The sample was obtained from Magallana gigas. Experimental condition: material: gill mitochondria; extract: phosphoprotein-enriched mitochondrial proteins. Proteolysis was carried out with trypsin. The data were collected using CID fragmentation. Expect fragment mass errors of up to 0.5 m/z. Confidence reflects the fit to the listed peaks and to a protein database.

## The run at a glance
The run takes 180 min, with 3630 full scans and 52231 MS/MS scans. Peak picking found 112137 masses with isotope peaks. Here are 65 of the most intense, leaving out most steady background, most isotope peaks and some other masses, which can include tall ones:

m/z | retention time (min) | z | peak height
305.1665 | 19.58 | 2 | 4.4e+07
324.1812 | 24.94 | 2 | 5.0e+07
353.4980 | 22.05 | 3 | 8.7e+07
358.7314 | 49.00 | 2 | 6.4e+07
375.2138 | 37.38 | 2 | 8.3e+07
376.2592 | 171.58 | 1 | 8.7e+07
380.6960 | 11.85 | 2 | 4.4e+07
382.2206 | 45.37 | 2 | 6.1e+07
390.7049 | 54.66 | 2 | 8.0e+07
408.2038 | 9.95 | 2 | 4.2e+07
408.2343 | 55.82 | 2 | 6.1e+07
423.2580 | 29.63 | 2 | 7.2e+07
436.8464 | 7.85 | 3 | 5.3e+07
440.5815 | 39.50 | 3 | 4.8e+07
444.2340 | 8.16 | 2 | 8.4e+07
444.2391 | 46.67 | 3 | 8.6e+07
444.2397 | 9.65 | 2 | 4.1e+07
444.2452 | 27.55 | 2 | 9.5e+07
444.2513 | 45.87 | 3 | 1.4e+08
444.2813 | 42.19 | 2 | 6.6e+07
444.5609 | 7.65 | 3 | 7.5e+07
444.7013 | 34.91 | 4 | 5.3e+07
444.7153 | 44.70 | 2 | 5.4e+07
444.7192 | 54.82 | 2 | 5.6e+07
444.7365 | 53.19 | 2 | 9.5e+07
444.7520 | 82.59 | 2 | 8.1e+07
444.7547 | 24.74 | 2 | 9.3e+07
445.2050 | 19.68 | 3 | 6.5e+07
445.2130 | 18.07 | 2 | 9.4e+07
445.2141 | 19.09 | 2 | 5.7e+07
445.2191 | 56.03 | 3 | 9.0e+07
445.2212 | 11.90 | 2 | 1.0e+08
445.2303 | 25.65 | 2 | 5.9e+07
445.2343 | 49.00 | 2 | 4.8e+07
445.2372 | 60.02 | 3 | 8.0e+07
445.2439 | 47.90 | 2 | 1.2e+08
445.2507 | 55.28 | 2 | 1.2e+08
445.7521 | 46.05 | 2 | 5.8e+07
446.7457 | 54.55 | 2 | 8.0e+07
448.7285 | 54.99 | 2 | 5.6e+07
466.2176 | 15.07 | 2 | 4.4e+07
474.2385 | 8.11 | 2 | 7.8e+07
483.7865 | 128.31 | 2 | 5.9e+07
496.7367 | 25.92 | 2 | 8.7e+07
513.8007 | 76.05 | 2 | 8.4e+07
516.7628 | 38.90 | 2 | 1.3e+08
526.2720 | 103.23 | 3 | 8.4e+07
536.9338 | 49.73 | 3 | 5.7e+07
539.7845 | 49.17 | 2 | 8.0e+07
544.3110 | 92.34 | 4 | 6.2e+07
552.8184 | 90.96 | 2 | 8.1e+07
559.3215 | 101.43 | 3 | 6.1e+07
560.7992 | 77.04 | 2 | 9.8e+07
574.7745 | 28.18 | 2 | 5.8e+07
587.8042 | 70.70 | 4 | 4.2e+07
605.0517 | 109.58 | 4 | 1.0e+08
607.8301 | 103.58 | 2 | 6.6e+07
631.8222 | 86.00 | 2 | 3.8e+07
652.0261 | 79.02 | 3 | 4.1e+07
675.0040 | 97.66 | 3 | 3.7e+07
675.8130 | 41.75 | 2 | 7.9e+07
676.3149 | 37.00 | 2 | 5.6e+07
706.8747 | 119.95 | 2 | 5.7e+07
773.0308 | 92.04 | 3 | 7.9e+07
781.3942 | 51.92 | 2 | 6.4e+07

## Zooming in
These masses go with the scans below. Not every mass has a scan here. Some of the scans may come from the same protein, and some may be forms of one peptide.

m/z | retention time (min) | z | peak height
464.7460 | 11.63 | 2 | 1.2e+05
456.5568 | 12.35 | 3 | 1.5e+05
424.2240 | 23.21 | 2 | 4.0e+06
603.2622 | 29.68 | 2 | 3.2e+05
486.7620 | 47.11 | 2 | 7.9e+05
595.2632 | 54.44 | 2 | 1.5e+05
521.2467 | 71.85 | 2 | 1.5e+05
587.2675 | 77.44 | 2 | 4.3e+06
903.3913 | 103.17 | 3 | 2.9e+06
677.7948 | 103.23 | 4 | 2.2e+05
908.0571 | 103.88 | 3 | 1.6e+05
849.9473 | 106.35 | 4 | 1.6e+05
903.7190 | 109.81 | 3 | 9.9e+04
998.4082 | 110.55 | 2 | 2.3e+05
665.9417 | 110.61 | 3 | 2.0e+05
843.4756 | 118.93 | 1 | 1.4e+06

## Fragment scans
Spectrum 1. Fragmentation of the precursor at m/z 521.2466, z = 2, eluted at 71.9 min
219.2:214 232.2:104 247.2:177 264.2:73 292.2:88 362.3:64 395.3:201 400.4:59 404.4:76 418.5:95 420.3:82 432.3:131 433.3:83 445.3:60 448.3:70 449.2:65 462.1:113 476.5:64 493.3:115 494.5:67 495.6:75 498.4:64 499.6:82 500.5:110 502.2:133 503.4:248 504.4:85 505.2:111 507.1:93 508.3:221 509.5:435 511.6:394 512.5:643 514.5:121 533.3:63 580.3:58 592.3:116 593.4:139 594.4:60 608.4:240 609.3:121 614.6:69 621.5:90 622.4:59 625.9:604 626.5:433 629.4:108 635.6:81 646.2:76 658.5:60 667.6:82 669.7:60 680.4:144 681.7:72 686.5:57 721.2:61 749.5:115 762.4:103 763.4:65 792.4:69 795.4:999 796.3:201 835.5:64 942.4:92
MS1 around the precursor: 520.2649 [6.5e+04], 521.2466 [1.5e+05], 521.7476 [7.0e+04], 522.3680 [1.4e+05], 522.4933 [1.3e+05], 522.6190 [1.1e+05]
Fragment matches: 593.4 y5 | 680.4 y6 | 795.4 y7 | 942.4 y8 | 247.2 b2 | 362.3 b3 | 449.2 b4 | 580.3 b5 | 445.3 y4-NH3 | 762.4 b7-H2O | 219.2 a2 | 512.5 precursor-H2O++ | 594.4 y5 13C | 796.3 y7 13C
Assignment: VFDSMSLDK, high, 90%
Source protein: a variant or close relative of adenylate kinase (CGI_10026893, K1R282, Magallana gigas)

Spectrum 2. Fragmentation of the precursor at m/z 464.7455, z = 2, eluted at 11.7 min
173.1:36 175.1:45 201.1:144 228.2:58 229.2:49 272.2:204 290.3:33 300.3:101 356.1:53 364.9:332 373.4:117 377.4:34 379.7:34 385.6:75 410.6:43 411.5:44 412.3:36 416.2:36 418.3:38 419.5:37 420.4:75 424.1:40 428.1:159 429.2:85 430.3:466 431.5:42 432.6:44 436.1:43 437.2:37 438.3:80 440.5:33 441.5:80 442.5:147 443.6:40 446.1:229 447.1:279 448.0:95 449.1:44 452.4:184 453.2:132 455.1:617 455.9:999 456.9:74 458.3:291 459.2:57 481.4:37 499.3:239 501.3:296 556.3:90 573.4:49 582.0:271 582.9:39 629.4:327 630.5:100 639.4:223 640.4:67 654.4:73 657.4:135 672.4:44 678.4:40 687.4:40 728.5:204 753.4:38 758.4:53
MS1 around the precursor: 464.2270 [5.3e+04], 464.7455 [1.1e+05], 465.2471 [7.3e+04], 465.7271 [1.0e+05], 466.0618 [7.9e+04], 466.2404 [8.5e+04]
Fragment matches: 175.1 y1 | 373.4 y3 | 430.3 y4 | 501.3 y5 | 629.4 y6 | 728.5 y7 | 364.9 y7++ | 201.1 b2 | 300.3 b3 | 428.1 b4 | 499.3 b5 | 556.3 b6 | 657.4 b7 | 481.4 b5-H2O | 639.4 b7-H2O | 173.1 a2 | 272.2 y2 or a3 | 455.9 precursor-H2O++ | 630.5 y6 13C
Assignment: AEVQAGTPR, very high, 99%
Source protein: adenylate kinase (CGI_10026893, K1R282, Magallana gigas)

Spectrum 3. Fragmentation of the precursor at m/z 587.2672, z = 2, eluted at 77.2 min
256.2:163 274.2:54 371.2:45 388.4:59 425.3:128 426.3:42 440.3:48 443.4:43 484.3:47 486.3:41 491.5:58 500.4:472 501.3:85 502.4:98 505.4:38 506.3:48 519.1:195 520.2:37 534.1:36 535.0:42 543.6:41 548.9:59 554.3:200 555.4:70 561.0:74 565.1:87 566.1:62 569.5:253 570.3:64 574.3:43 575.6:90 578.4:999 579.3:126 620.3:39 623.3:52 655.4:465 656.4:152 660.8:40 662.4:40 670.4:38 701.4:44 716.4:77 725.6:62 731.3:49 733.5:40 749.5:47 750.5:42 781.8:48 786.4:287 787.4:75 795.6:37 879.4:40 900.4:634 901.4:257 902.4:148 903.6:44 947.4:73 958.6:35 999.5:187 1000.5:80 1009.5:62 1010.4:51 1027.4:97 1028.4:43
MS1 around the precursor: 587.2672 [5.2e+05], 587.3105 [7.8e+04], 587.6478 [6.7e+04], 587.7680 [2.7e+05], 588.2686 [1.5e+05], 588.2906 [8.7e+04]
Fragment matches: 425.3 y3 | 554.3 y4 | 655.4 y5 | 786.4 y6 | 900.4 y7 | 999.5 y8 | 500.4 y8++ | 274.2 b3 | 519.1 b5 | 620.3 b6 | 1027.4 b9 | 256.2 b3-H2O | 371.2 b4-NH3 | 731.3 b7-H2O | 879.4 b8-NH3 | 1009.5 b9-H2O | 578.4 precursor-H2O++ | 426.3 y3 13C | 520.2 b5 13C | 555.4 y4 13C | 656.4 y5 13C | 787.4 y6 13C | 901.4 y7 13C | 1000.5 y8 13C | 1028.4 b9 13C
Assignment: SSVNMTEFMK, very high, 99%
Source protein: ATP synthase subunit d, mitochondrial (A0A8W8MI88, Magallana gigas)

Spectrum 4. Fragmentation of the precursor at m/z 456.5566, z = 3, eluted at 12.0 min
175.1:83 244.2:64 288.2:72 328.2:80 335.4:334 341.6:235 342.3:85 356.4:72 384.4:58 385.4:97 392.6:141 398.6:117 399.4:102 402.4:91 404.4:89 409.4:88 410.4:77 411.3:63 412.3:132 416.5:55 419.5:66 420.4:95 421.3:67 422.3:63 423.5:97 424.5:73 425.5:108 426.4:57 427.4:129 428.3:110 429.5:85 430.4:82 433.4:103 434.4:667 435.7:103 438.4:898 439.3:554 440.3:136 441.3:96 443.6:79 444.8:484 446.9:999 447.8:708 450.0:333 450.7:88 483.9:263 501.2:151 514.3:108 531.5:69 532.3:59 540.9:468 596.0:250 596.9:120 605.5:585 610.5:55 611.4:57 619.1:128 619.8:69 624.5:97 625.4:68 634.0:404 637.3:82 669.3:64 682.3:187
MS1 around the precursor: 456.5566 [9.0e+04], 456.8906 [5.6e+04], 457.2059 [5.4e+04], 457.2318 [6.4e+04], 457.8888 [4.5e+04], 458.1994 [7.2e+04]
Fragment matches: 514.3 y4 | 682.3 y6 | 341.6 y6++ | 398.6 y7++ | 434.4 y8++ | 483.9 y9++ | 540.9 y10++ | 605.5 y11++ | 634.0 y12++ | 288.2 b3 | 501.2 b5 | 611.4 b12++ | 669.3 b7-NH3 | 450.7 precursor-H2O+++
Assignment: TGENVANPAHTEK, very high, 99%
Source protein: adenylate kinase (CGI_10026893, K1R282, Magallana gigas)

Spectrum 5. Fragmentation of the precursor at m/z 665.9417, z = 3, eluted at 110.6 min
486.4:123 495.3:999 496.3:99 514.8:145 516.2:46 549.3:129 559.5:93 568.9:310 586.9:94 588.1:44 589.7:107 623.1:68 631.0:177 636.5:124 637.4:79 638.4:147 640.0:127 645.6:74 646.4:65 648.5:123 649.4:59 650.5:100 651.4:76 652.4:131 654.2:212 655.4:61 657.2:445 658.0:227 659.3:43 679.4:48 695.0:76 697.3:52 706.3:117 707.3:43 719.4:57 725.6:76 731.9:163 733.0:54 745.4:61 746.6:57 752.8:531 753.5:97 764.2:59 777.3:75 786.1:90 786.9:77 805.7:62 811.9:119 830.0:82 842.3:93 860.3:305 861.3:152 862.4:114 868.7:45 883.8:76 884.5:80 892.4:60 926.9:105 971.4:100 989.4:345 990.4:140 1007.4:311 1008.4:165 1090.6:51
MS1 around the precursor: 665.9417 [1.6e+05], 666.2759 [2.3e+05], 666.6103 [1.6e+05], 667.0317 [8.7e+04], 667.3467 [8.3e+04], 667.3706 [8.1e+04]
Fragment matches: 706.3 y6 | 777.3 y7 | 892.4 y8 | 989.4 y9 | 495.3 y9++ | 568.9 y10++ | 650.5 y11++ | 731.9 y12++ | 811.9 y13++ | 697.3 b5 | 860.3 b6 | 1007.4 b7 | 516.2 b4-H2O | 842.3 b6-H2O | 707.3 y6 13C | 861.3 b6 13C | 990.4 y9 13C | 1008.4 b7 13C
Assignment: EMLC[Carbamidomethyl]YYFPDASNNDEK, very high, 99%
Source protein: ATP synthase subunit d, mitochondrial (A0A8W8MI88, Magallana gigas)

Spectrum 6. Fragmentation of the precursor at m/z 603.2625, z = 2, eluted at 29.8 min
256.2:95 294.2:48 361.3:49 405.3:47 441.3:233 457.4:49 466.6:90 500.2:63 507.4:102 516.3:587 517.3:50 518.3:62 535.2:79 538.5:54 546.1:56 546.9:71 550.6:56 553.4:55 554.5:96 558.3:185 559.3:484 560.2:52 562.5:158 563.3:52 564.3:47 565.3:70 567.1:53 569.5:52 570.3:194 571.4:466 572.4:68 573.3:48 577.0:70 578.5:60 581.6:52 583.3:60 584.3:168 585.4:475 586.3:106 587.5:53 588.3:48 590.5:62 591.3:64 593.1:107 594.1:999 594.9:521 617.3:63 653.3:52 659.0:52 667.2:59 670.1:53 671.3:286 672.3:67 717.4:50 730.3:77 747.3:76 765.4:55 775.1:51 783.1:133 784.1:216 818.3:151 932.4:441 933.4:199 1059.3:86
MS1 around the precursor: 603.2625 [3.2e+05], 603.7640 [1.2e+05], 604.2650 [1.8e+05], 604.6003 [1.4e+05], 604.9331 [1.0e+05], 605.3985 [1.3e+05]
Against scan 3, the neutral mass is about 31.99 Da heavier. Shifted by that mass, divided by the ion's charge: scan 3's b9 to 1059.3, y6 to 818.3, y7 to 932.4, y8++ to 516.3.
Fragment matches: 294.2 y2 | 441.3 y3 | 570.3 y4 | 671.3 y5 | 818.3 y6 | 932.4 y7 | 466.6 y7++ | 516.3 y8++ | 535.2 b5 | 765.4 b7 | 1059.3 b9 | 653.3 y5-H2O | 256.2 b3-H2O | 747.3 b7-H2O | 594.1 precursor-H2O++ | 672.3 y5 13C | 933.4 y7 13C
Assignment: SSVNM[Oxidation]TEFM[Oxidation]K, very high, 99%
Source protein: ATP synthase subunit d, mitochondrial (A0A8W8MI88, Magallana gigas)

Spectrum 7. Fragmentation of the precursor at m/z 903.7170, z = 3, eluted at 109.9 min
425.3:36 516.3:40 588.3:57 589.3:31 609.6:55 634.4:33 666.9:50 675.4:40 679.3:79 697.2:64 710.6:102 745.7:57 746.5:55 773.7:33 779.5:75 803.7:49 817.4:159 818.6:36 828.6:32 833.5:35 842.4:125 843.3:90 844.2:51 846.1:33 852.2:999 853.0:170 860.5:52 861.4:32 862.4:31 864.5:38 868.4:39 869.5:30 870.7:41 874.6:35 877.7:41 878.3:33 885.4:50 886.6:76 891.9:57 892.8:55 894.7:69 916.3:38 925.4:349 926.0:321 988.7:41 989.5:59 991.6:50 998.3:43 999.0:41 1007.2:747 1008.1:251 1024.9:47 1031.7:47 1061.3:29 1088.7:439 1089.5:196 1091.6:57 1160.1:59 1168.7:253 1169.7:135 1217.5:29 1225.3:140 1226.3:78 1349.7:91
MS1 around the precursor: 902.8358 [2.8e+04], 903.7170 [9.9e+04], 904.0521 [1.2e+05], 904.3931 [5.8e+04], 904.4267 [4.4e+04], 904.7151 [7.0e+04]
Compared with scan 5, this peptide measures about 713.33 Da heavier. Shared peaks include scan 5's b5. Moved by the same mass, divided by the ion's charge: that scan's y9++ to 852.2 (y16++ here), y10++ to 925.4 (y17++ here), y11++ to 1007.2 (y18++ here), y12++ to 1088.7 (y19++ here), y13++ to 1168.7 (y20++ here).
Fragment matches: 988.7 y9 | 1217.5 y11 | 666.9 y12++ | 710.6 y13++ | 852.2 y16++ | 925.4 y17++ | 1007.2 y18++ | 1088.7 y19++ | 1168.7 y20++ | 1225.3 y21++ | 817.4 y21+++ | 697.2 b5 | 926.0 b15++ | 679.3 b5-H2O | 842.4 b6-H2O or y8-NH3
Assignment: EMLC[Carbamidomethyl]YYFPDASN[Deamidated]NDEKSPVSEGR, moderate, 80%; else EMLC[Carbamidomethyl]YYFPDASNN[Deamidated]DEKSPVSEGR, very low, 20%
Localization is not certain.
Source protein: ATP synthase subunit d, mitochondrial (A0A8W8MI88, Magallana gigas)

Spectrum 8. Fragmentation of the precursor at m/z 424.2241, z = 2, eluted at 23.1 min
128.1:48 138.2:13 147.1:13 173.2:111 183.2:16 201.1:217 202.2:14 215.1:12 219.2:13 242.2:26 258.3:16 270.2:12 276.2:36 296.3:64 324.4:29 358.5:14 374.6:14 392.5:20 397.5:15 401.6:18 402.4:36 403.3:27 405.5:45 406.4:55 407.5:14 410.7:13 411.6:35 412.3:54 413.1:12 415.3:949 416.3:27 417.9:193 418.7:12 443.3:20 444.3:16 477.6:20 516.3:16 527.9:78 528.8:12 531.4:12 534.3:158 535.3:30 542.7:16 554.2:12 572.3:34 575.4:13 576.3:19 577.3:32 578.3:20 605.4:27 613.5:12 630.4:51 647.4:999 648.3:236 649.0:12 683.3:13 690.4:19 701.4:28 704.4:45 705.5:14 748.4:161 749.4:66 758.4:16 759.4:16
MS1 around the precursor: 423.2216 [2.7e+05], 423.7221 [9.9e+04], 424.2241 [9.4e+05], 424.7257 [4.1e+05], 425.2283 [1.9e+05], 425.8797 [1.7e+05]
Fragment matches: 276.2 y2 | 534.3 y4 | 647.4 y5 | 324.4 y5++ | 748.4 y6 | 201.1 b2 | 572.3 b5 | 701.4 b6 | 630.4 y5-NH3 | 296.3 b3-H2O | 173.2 a2 | 415.3 precursor-H2O++ | 535.3 y4 13C | 648.3 y5 13C | 749.4 y6 13C
Assignment: VTLEEEK, very high, 99%
Source protein: ATP synthase subunit d, mitochondrial (A0A8W8MI88, Magallana gigas)

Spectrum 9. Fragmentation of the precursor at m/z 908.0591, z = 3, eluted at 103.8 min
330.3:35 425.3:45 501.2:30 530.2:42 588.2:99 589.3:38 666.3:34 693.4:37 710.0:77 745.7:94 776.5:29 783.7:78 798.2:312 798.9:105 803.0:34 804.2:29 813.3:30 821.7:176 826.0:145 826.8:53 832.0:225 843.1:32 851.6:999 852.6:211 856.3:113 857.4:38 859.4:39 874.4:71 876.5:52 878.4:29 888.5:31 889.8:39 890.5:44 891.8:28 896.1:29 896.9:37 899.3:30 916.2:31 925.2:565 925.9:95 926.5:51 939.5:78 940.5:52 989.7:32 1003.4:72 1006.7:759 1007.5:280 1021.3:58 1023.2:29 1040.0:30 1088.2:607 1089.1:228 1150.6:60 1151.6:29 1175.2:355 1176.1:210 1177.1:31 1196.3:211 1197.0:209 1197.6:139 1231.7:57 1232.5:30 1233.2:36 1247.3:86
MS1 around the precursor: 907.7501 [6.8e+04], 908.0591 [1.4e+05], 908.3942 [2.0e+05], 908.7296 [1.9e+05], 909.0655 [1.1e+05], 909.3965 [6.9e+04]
Fragment matches: 859.4 y8 | 666.3 y12++ | 710.0 y13++ | 745.7 y14++ | 803.0 y15++ | 851.6 y16++ | 925.2 y17++ | 1006.7 y18++ | 1088.2 y19++ | 1175.2 y20++ | 1231.7 y21++ | 821.7 y21+++ | 874.4 b6 | 1021.3 b7 | 1040.0 b17++ | 693.4 b5-H2O | 856.3 b6-H2O | 1003.4 b7-H2O | 857.4 b6-H2O 13C
Assignment: EMLC[Propionamide]YYFPDASNNDEKSPVSEGR, moderate, 75%; else something else, very low, 25%
Source protein: ATP synthase subunit d, mitochondrial (A0A8W8MI88, Magallana gigas), if the peptide is right

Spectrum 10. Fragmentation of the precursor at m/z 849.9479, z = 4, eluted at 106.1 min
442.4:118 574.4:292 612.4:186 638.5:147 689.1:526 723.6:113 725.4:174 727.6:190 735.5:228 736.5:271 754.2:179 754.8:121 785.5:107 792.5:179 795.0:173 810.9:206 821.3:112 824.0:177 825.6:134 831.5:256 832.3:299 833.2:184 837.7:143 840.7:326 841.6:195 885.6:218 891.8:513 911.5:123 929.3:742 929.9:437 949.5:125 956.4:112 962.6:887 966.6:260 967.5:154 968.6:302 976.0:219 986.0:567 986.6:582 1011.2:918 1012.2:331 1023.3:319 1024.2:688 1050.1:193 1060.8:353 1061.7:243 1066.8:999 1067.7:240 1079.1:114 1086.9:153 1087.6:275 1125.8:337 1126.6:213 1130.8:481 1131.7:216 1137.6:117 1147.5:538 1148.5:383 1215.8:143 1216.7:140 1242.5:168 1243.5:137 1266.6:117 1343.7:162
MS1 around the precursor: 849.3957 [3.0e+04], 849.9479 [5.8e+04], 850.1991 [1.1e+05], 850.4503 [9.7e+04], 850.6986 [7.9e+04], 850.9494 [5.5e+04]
Fragment matches: 735.5 y5 | 949.5 y7 | 1147.5 y9 | 574.4 y9++ | 638.5 y10++ | 689.1 y11++ | 795.0 y13++ | 966.6 y16++ | 1023.3 y17++ | 1130.8 y20++ | 754.2 y20+++ | 891.8 y24+++ | 929.3 y25+++ | 986.0 y27+++ | 1066.8 y29+++ | 442.4 b4 | 612.4 b6 | 725.4 b7 | 1137.6 b11 | 840.7 b17++ | 1011.2 b20++ | 1125.8 b22++ | 1215.8 y22++ or b24-H2O++ | 1148.5 y9 13C
Assignment: AKELAVLNQGLSGALTNKPDTKPTVDFDYYK, very high, 99%
Source protein: ATP synthase subunit d, mitochondrial (A0A8W8MI88, Magallana gigas)

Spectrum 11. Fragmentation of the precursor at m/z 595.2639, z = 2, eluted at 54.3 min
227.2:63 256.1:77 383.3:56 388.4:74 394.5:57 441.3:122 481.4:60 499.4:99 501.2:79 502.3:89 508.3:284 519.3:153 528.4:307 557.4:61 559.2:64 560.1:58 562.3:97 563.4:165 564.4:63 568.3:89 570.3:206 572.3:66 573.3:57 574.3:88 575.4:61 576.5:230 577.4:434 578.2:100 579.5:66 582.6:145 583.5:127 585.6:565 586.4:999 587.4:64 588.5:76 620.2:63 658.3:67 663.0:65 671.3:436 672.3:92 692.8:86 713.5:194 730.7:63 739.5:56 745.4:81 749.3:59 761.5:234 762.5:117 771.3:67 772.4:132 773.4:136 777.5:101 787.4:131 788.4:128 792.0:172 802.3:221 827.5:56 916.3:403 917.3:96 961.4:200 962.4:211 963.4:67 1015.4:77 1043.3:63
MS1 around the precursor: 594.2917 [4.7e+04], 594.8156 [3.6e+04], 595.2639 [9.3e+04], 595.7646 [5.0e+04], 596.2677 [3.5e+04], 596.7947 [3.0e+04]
Relative to scan 6, this peptide measures about 16.00 Da lighter. Shared peaks include scan 6's y3, y4 and y5. Moved by the same mass: scan 6's b5 to 519.3, b7 to 749.3, b9 to 1043.3, y6 to 802.3, y7 to 916.3.
Fragment matches: 441.3 y3 | 570.3 y4 | 671.3 y5 | 802.3 y6 | 916.3 y7 | 508.3 y8++ | 519.3 b5 | 620.2 b6 | 749.3 b7 | 1043.3 b9 | 256.1 b3-H2O | 501.2 b5-H2O | 502.3 b5-NH3 | 586.4 precursor-H2O++ | 672.3 y5 13C | 917.3 y7 13C
Assignment: SSVNMTEFM[Oxidation]K, very high, 99%
Source protein: ATP synthase subunit d, mitochondrial (A0A8W8MI88, Magallana gigas)

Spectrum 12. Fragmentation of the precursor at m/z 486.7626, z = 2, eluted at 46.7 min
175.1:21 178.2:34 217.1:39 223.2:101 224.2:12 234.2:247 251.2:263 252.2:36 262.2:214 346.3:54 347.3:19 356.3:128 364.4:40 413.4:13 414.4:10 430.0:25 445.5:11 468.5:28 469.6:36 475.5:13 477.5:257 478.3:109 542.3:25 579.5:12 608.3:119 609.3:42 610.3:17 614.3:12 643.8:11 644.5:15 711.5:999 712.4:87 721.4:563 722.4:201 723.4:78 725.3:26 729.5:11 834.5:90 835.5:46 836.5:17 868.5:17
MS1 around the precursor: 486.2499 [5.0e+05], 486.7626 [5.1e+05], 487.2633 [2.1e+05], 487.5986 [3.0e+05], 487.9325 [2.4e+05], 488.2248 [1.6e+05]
Fragment matches: 711.5 y7 | 356.3 y7++ | 262.2 b2 | 542.3 b5-NH3 | 234.2 a2 | 477.5 precursor-H2O++ | 712.4 y7 13C
Assignment: NFPAEVAPK, very high, 98%
Source protein: ATP synthase subunit d, mitochondrial (A0A8W8MI88, Magallana gigas)

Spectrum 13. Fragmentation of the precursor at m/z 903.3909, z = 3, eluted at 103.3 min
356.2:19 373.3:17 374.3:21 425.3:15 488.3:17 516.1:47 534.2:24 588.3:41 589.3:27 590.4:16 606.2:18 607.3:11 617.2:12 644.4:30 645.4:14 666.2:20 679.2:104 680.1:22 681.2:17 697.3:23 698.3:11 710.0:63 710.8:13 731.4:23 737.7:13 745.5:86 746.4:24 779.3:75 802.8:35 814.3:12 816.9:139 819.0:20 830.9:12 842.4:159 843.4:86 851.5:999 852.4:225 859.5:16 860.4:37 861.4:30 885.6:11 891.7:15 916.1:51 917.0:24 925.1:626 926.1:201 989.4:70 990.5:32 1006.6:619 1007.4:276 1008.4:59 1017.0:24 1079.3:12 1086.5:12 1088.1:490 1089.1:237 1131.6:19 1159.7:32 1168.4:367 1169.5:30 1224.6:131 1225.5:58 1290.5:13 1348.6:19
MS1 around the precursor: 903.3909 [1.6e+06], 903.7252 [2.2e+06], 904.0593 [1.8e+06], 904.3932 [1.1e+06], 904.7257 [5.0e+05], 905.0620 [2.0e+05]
Compared with scan 5, this peptide measures about 712.35 Da heavier. Shared peaks include scan 5's b5 and b6. Moved by the same mass, divided by the ion's charge: scan 5's y9++ to 851.5 (y16++ here), y10++ to 925.1 (y17++ here), y11++ to 1006.6 (y18++ here), y12++ to 1088.1 (y19++ here), y13++ to 1168.4 (y20++ here).
Fragment matches: 644.4 y6 | 731.4 y7 | 666.2 y12++ | 710.0 y13++ | 745.5 y14++ | 802.8 y15++ | 851.5 y16++ | 925.1 y17++ | 1006.6 y18++ | 1088.1 y19++ | 1168.4 y20++ | 779.3 y20+++ | 1224.6 y21++ | 816.9 y21+++ | 374.3 b3 | 534.2 b4 | 697.3 b5 | 860.4 b6 | 679.2 b5-H2O | 645.4 y6 13C | 680.1 b5-H2O 13C | 698.3 b5 13C
Assignment: EMLC[Carbamidomethyl]YYFPDASNNDEKSPVSEGR, very high, 99%
Source protein: ATP synthase subunit d, mitochondrial (A0A8W8MI88, Magallana gigas)

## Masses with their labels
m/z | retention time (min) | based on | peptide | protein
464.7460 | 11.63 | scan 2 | AEVQAGTPR | adenylate kinase (K1R282)
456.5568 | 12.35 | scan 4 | TGENVANPAHTEK | adenylate kinase (K1R282)
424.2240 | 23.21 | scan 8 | VTLEEEK | ATP synthase subunit d, mitochondrial (A0A8W8MI88)
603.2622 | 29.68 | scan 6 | SSVNM[Oxidation]TEFM[Oxidation]K | ATP synthase subunit d, mitochondrial (A0A8W8MI88)
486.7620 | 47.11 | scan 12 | NFPAEVAPK | ATP synthase subunit d, mitochondrial (A0A8W8MI88)
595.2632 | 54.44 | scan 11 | SSVNMTEFM[Oxidation]K | ATP synthase subunit d, mitochondrial (A0A8W8MI88)
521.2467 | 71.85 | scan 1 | VFDSMSLDK | a variant or close relative of adenylate kinase (K1R282)
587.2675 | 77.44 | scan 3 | SSVNMTEFMK | ATP synthase subunit d, mitochondrial (A0A8W8MI88)
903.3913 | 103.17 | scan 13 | EMLC[Carbamidomethyl]YYFPDASNNDEKSPVSEGR | ATP synthase subunit d, mitochondrial (A0A8W8MI88)
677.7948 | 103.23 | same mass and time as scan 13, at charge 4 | EMLC[Carbamidomethyl]YYFPDASNNDEKSPVSEGR | ATP synthase subunit d, mitochondrial (A0A8W8MI88)
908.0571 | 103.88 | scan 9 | EMLC[Propionamide]YYFPDASNNDEKSPVSEGR (uncertain) | ATP synthase subunit d, mitochondrial (A0A8W8MI88), if the peptide is right
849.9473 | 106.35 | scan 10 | AKELAVLNQGLSGALTNKPDTKPTVDFDYYK | ATP synthase subunit d, mitochondrial (A0A8W8MI88)
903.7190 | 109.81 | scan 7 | EMLC[Carbamidomethyl]YYFPDASN[Deamidated]NDEKSPVSEGR (site uncertain) | ATP synthase subunit d, mitochondrial (A0A8W8MI88)
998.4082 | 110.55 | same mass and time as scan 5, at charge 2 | EMLC[Carbamidomethyl]YYFPDASNNDEK | ATP synthase subunit d, mitochondrial (A0A8W8MI88)
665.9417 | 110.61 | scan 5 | EMLC[Carbamidomethyl]YYFPDASNNDEK | ATP synthase subunit d, mitochondrial (A0A8W8MI88)
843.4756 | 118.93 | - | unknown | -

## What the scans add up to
- Scans 1, 2 and 4: 3 peptides of adenylate kinase (CGI_10026893, K1R282, Magallana gigas) or of its close relatives.
- Scans 3, 5, 6, 7, 8, 10, 11, 12 and 13: 6 peptides of ATP synthase subunit d, mitochondrial (A0A8W8MI88, Magallana gigas). These scans cover residues 15-64, 112-118 and 158-180 of its 245 residues. Scan 9 may belong here too.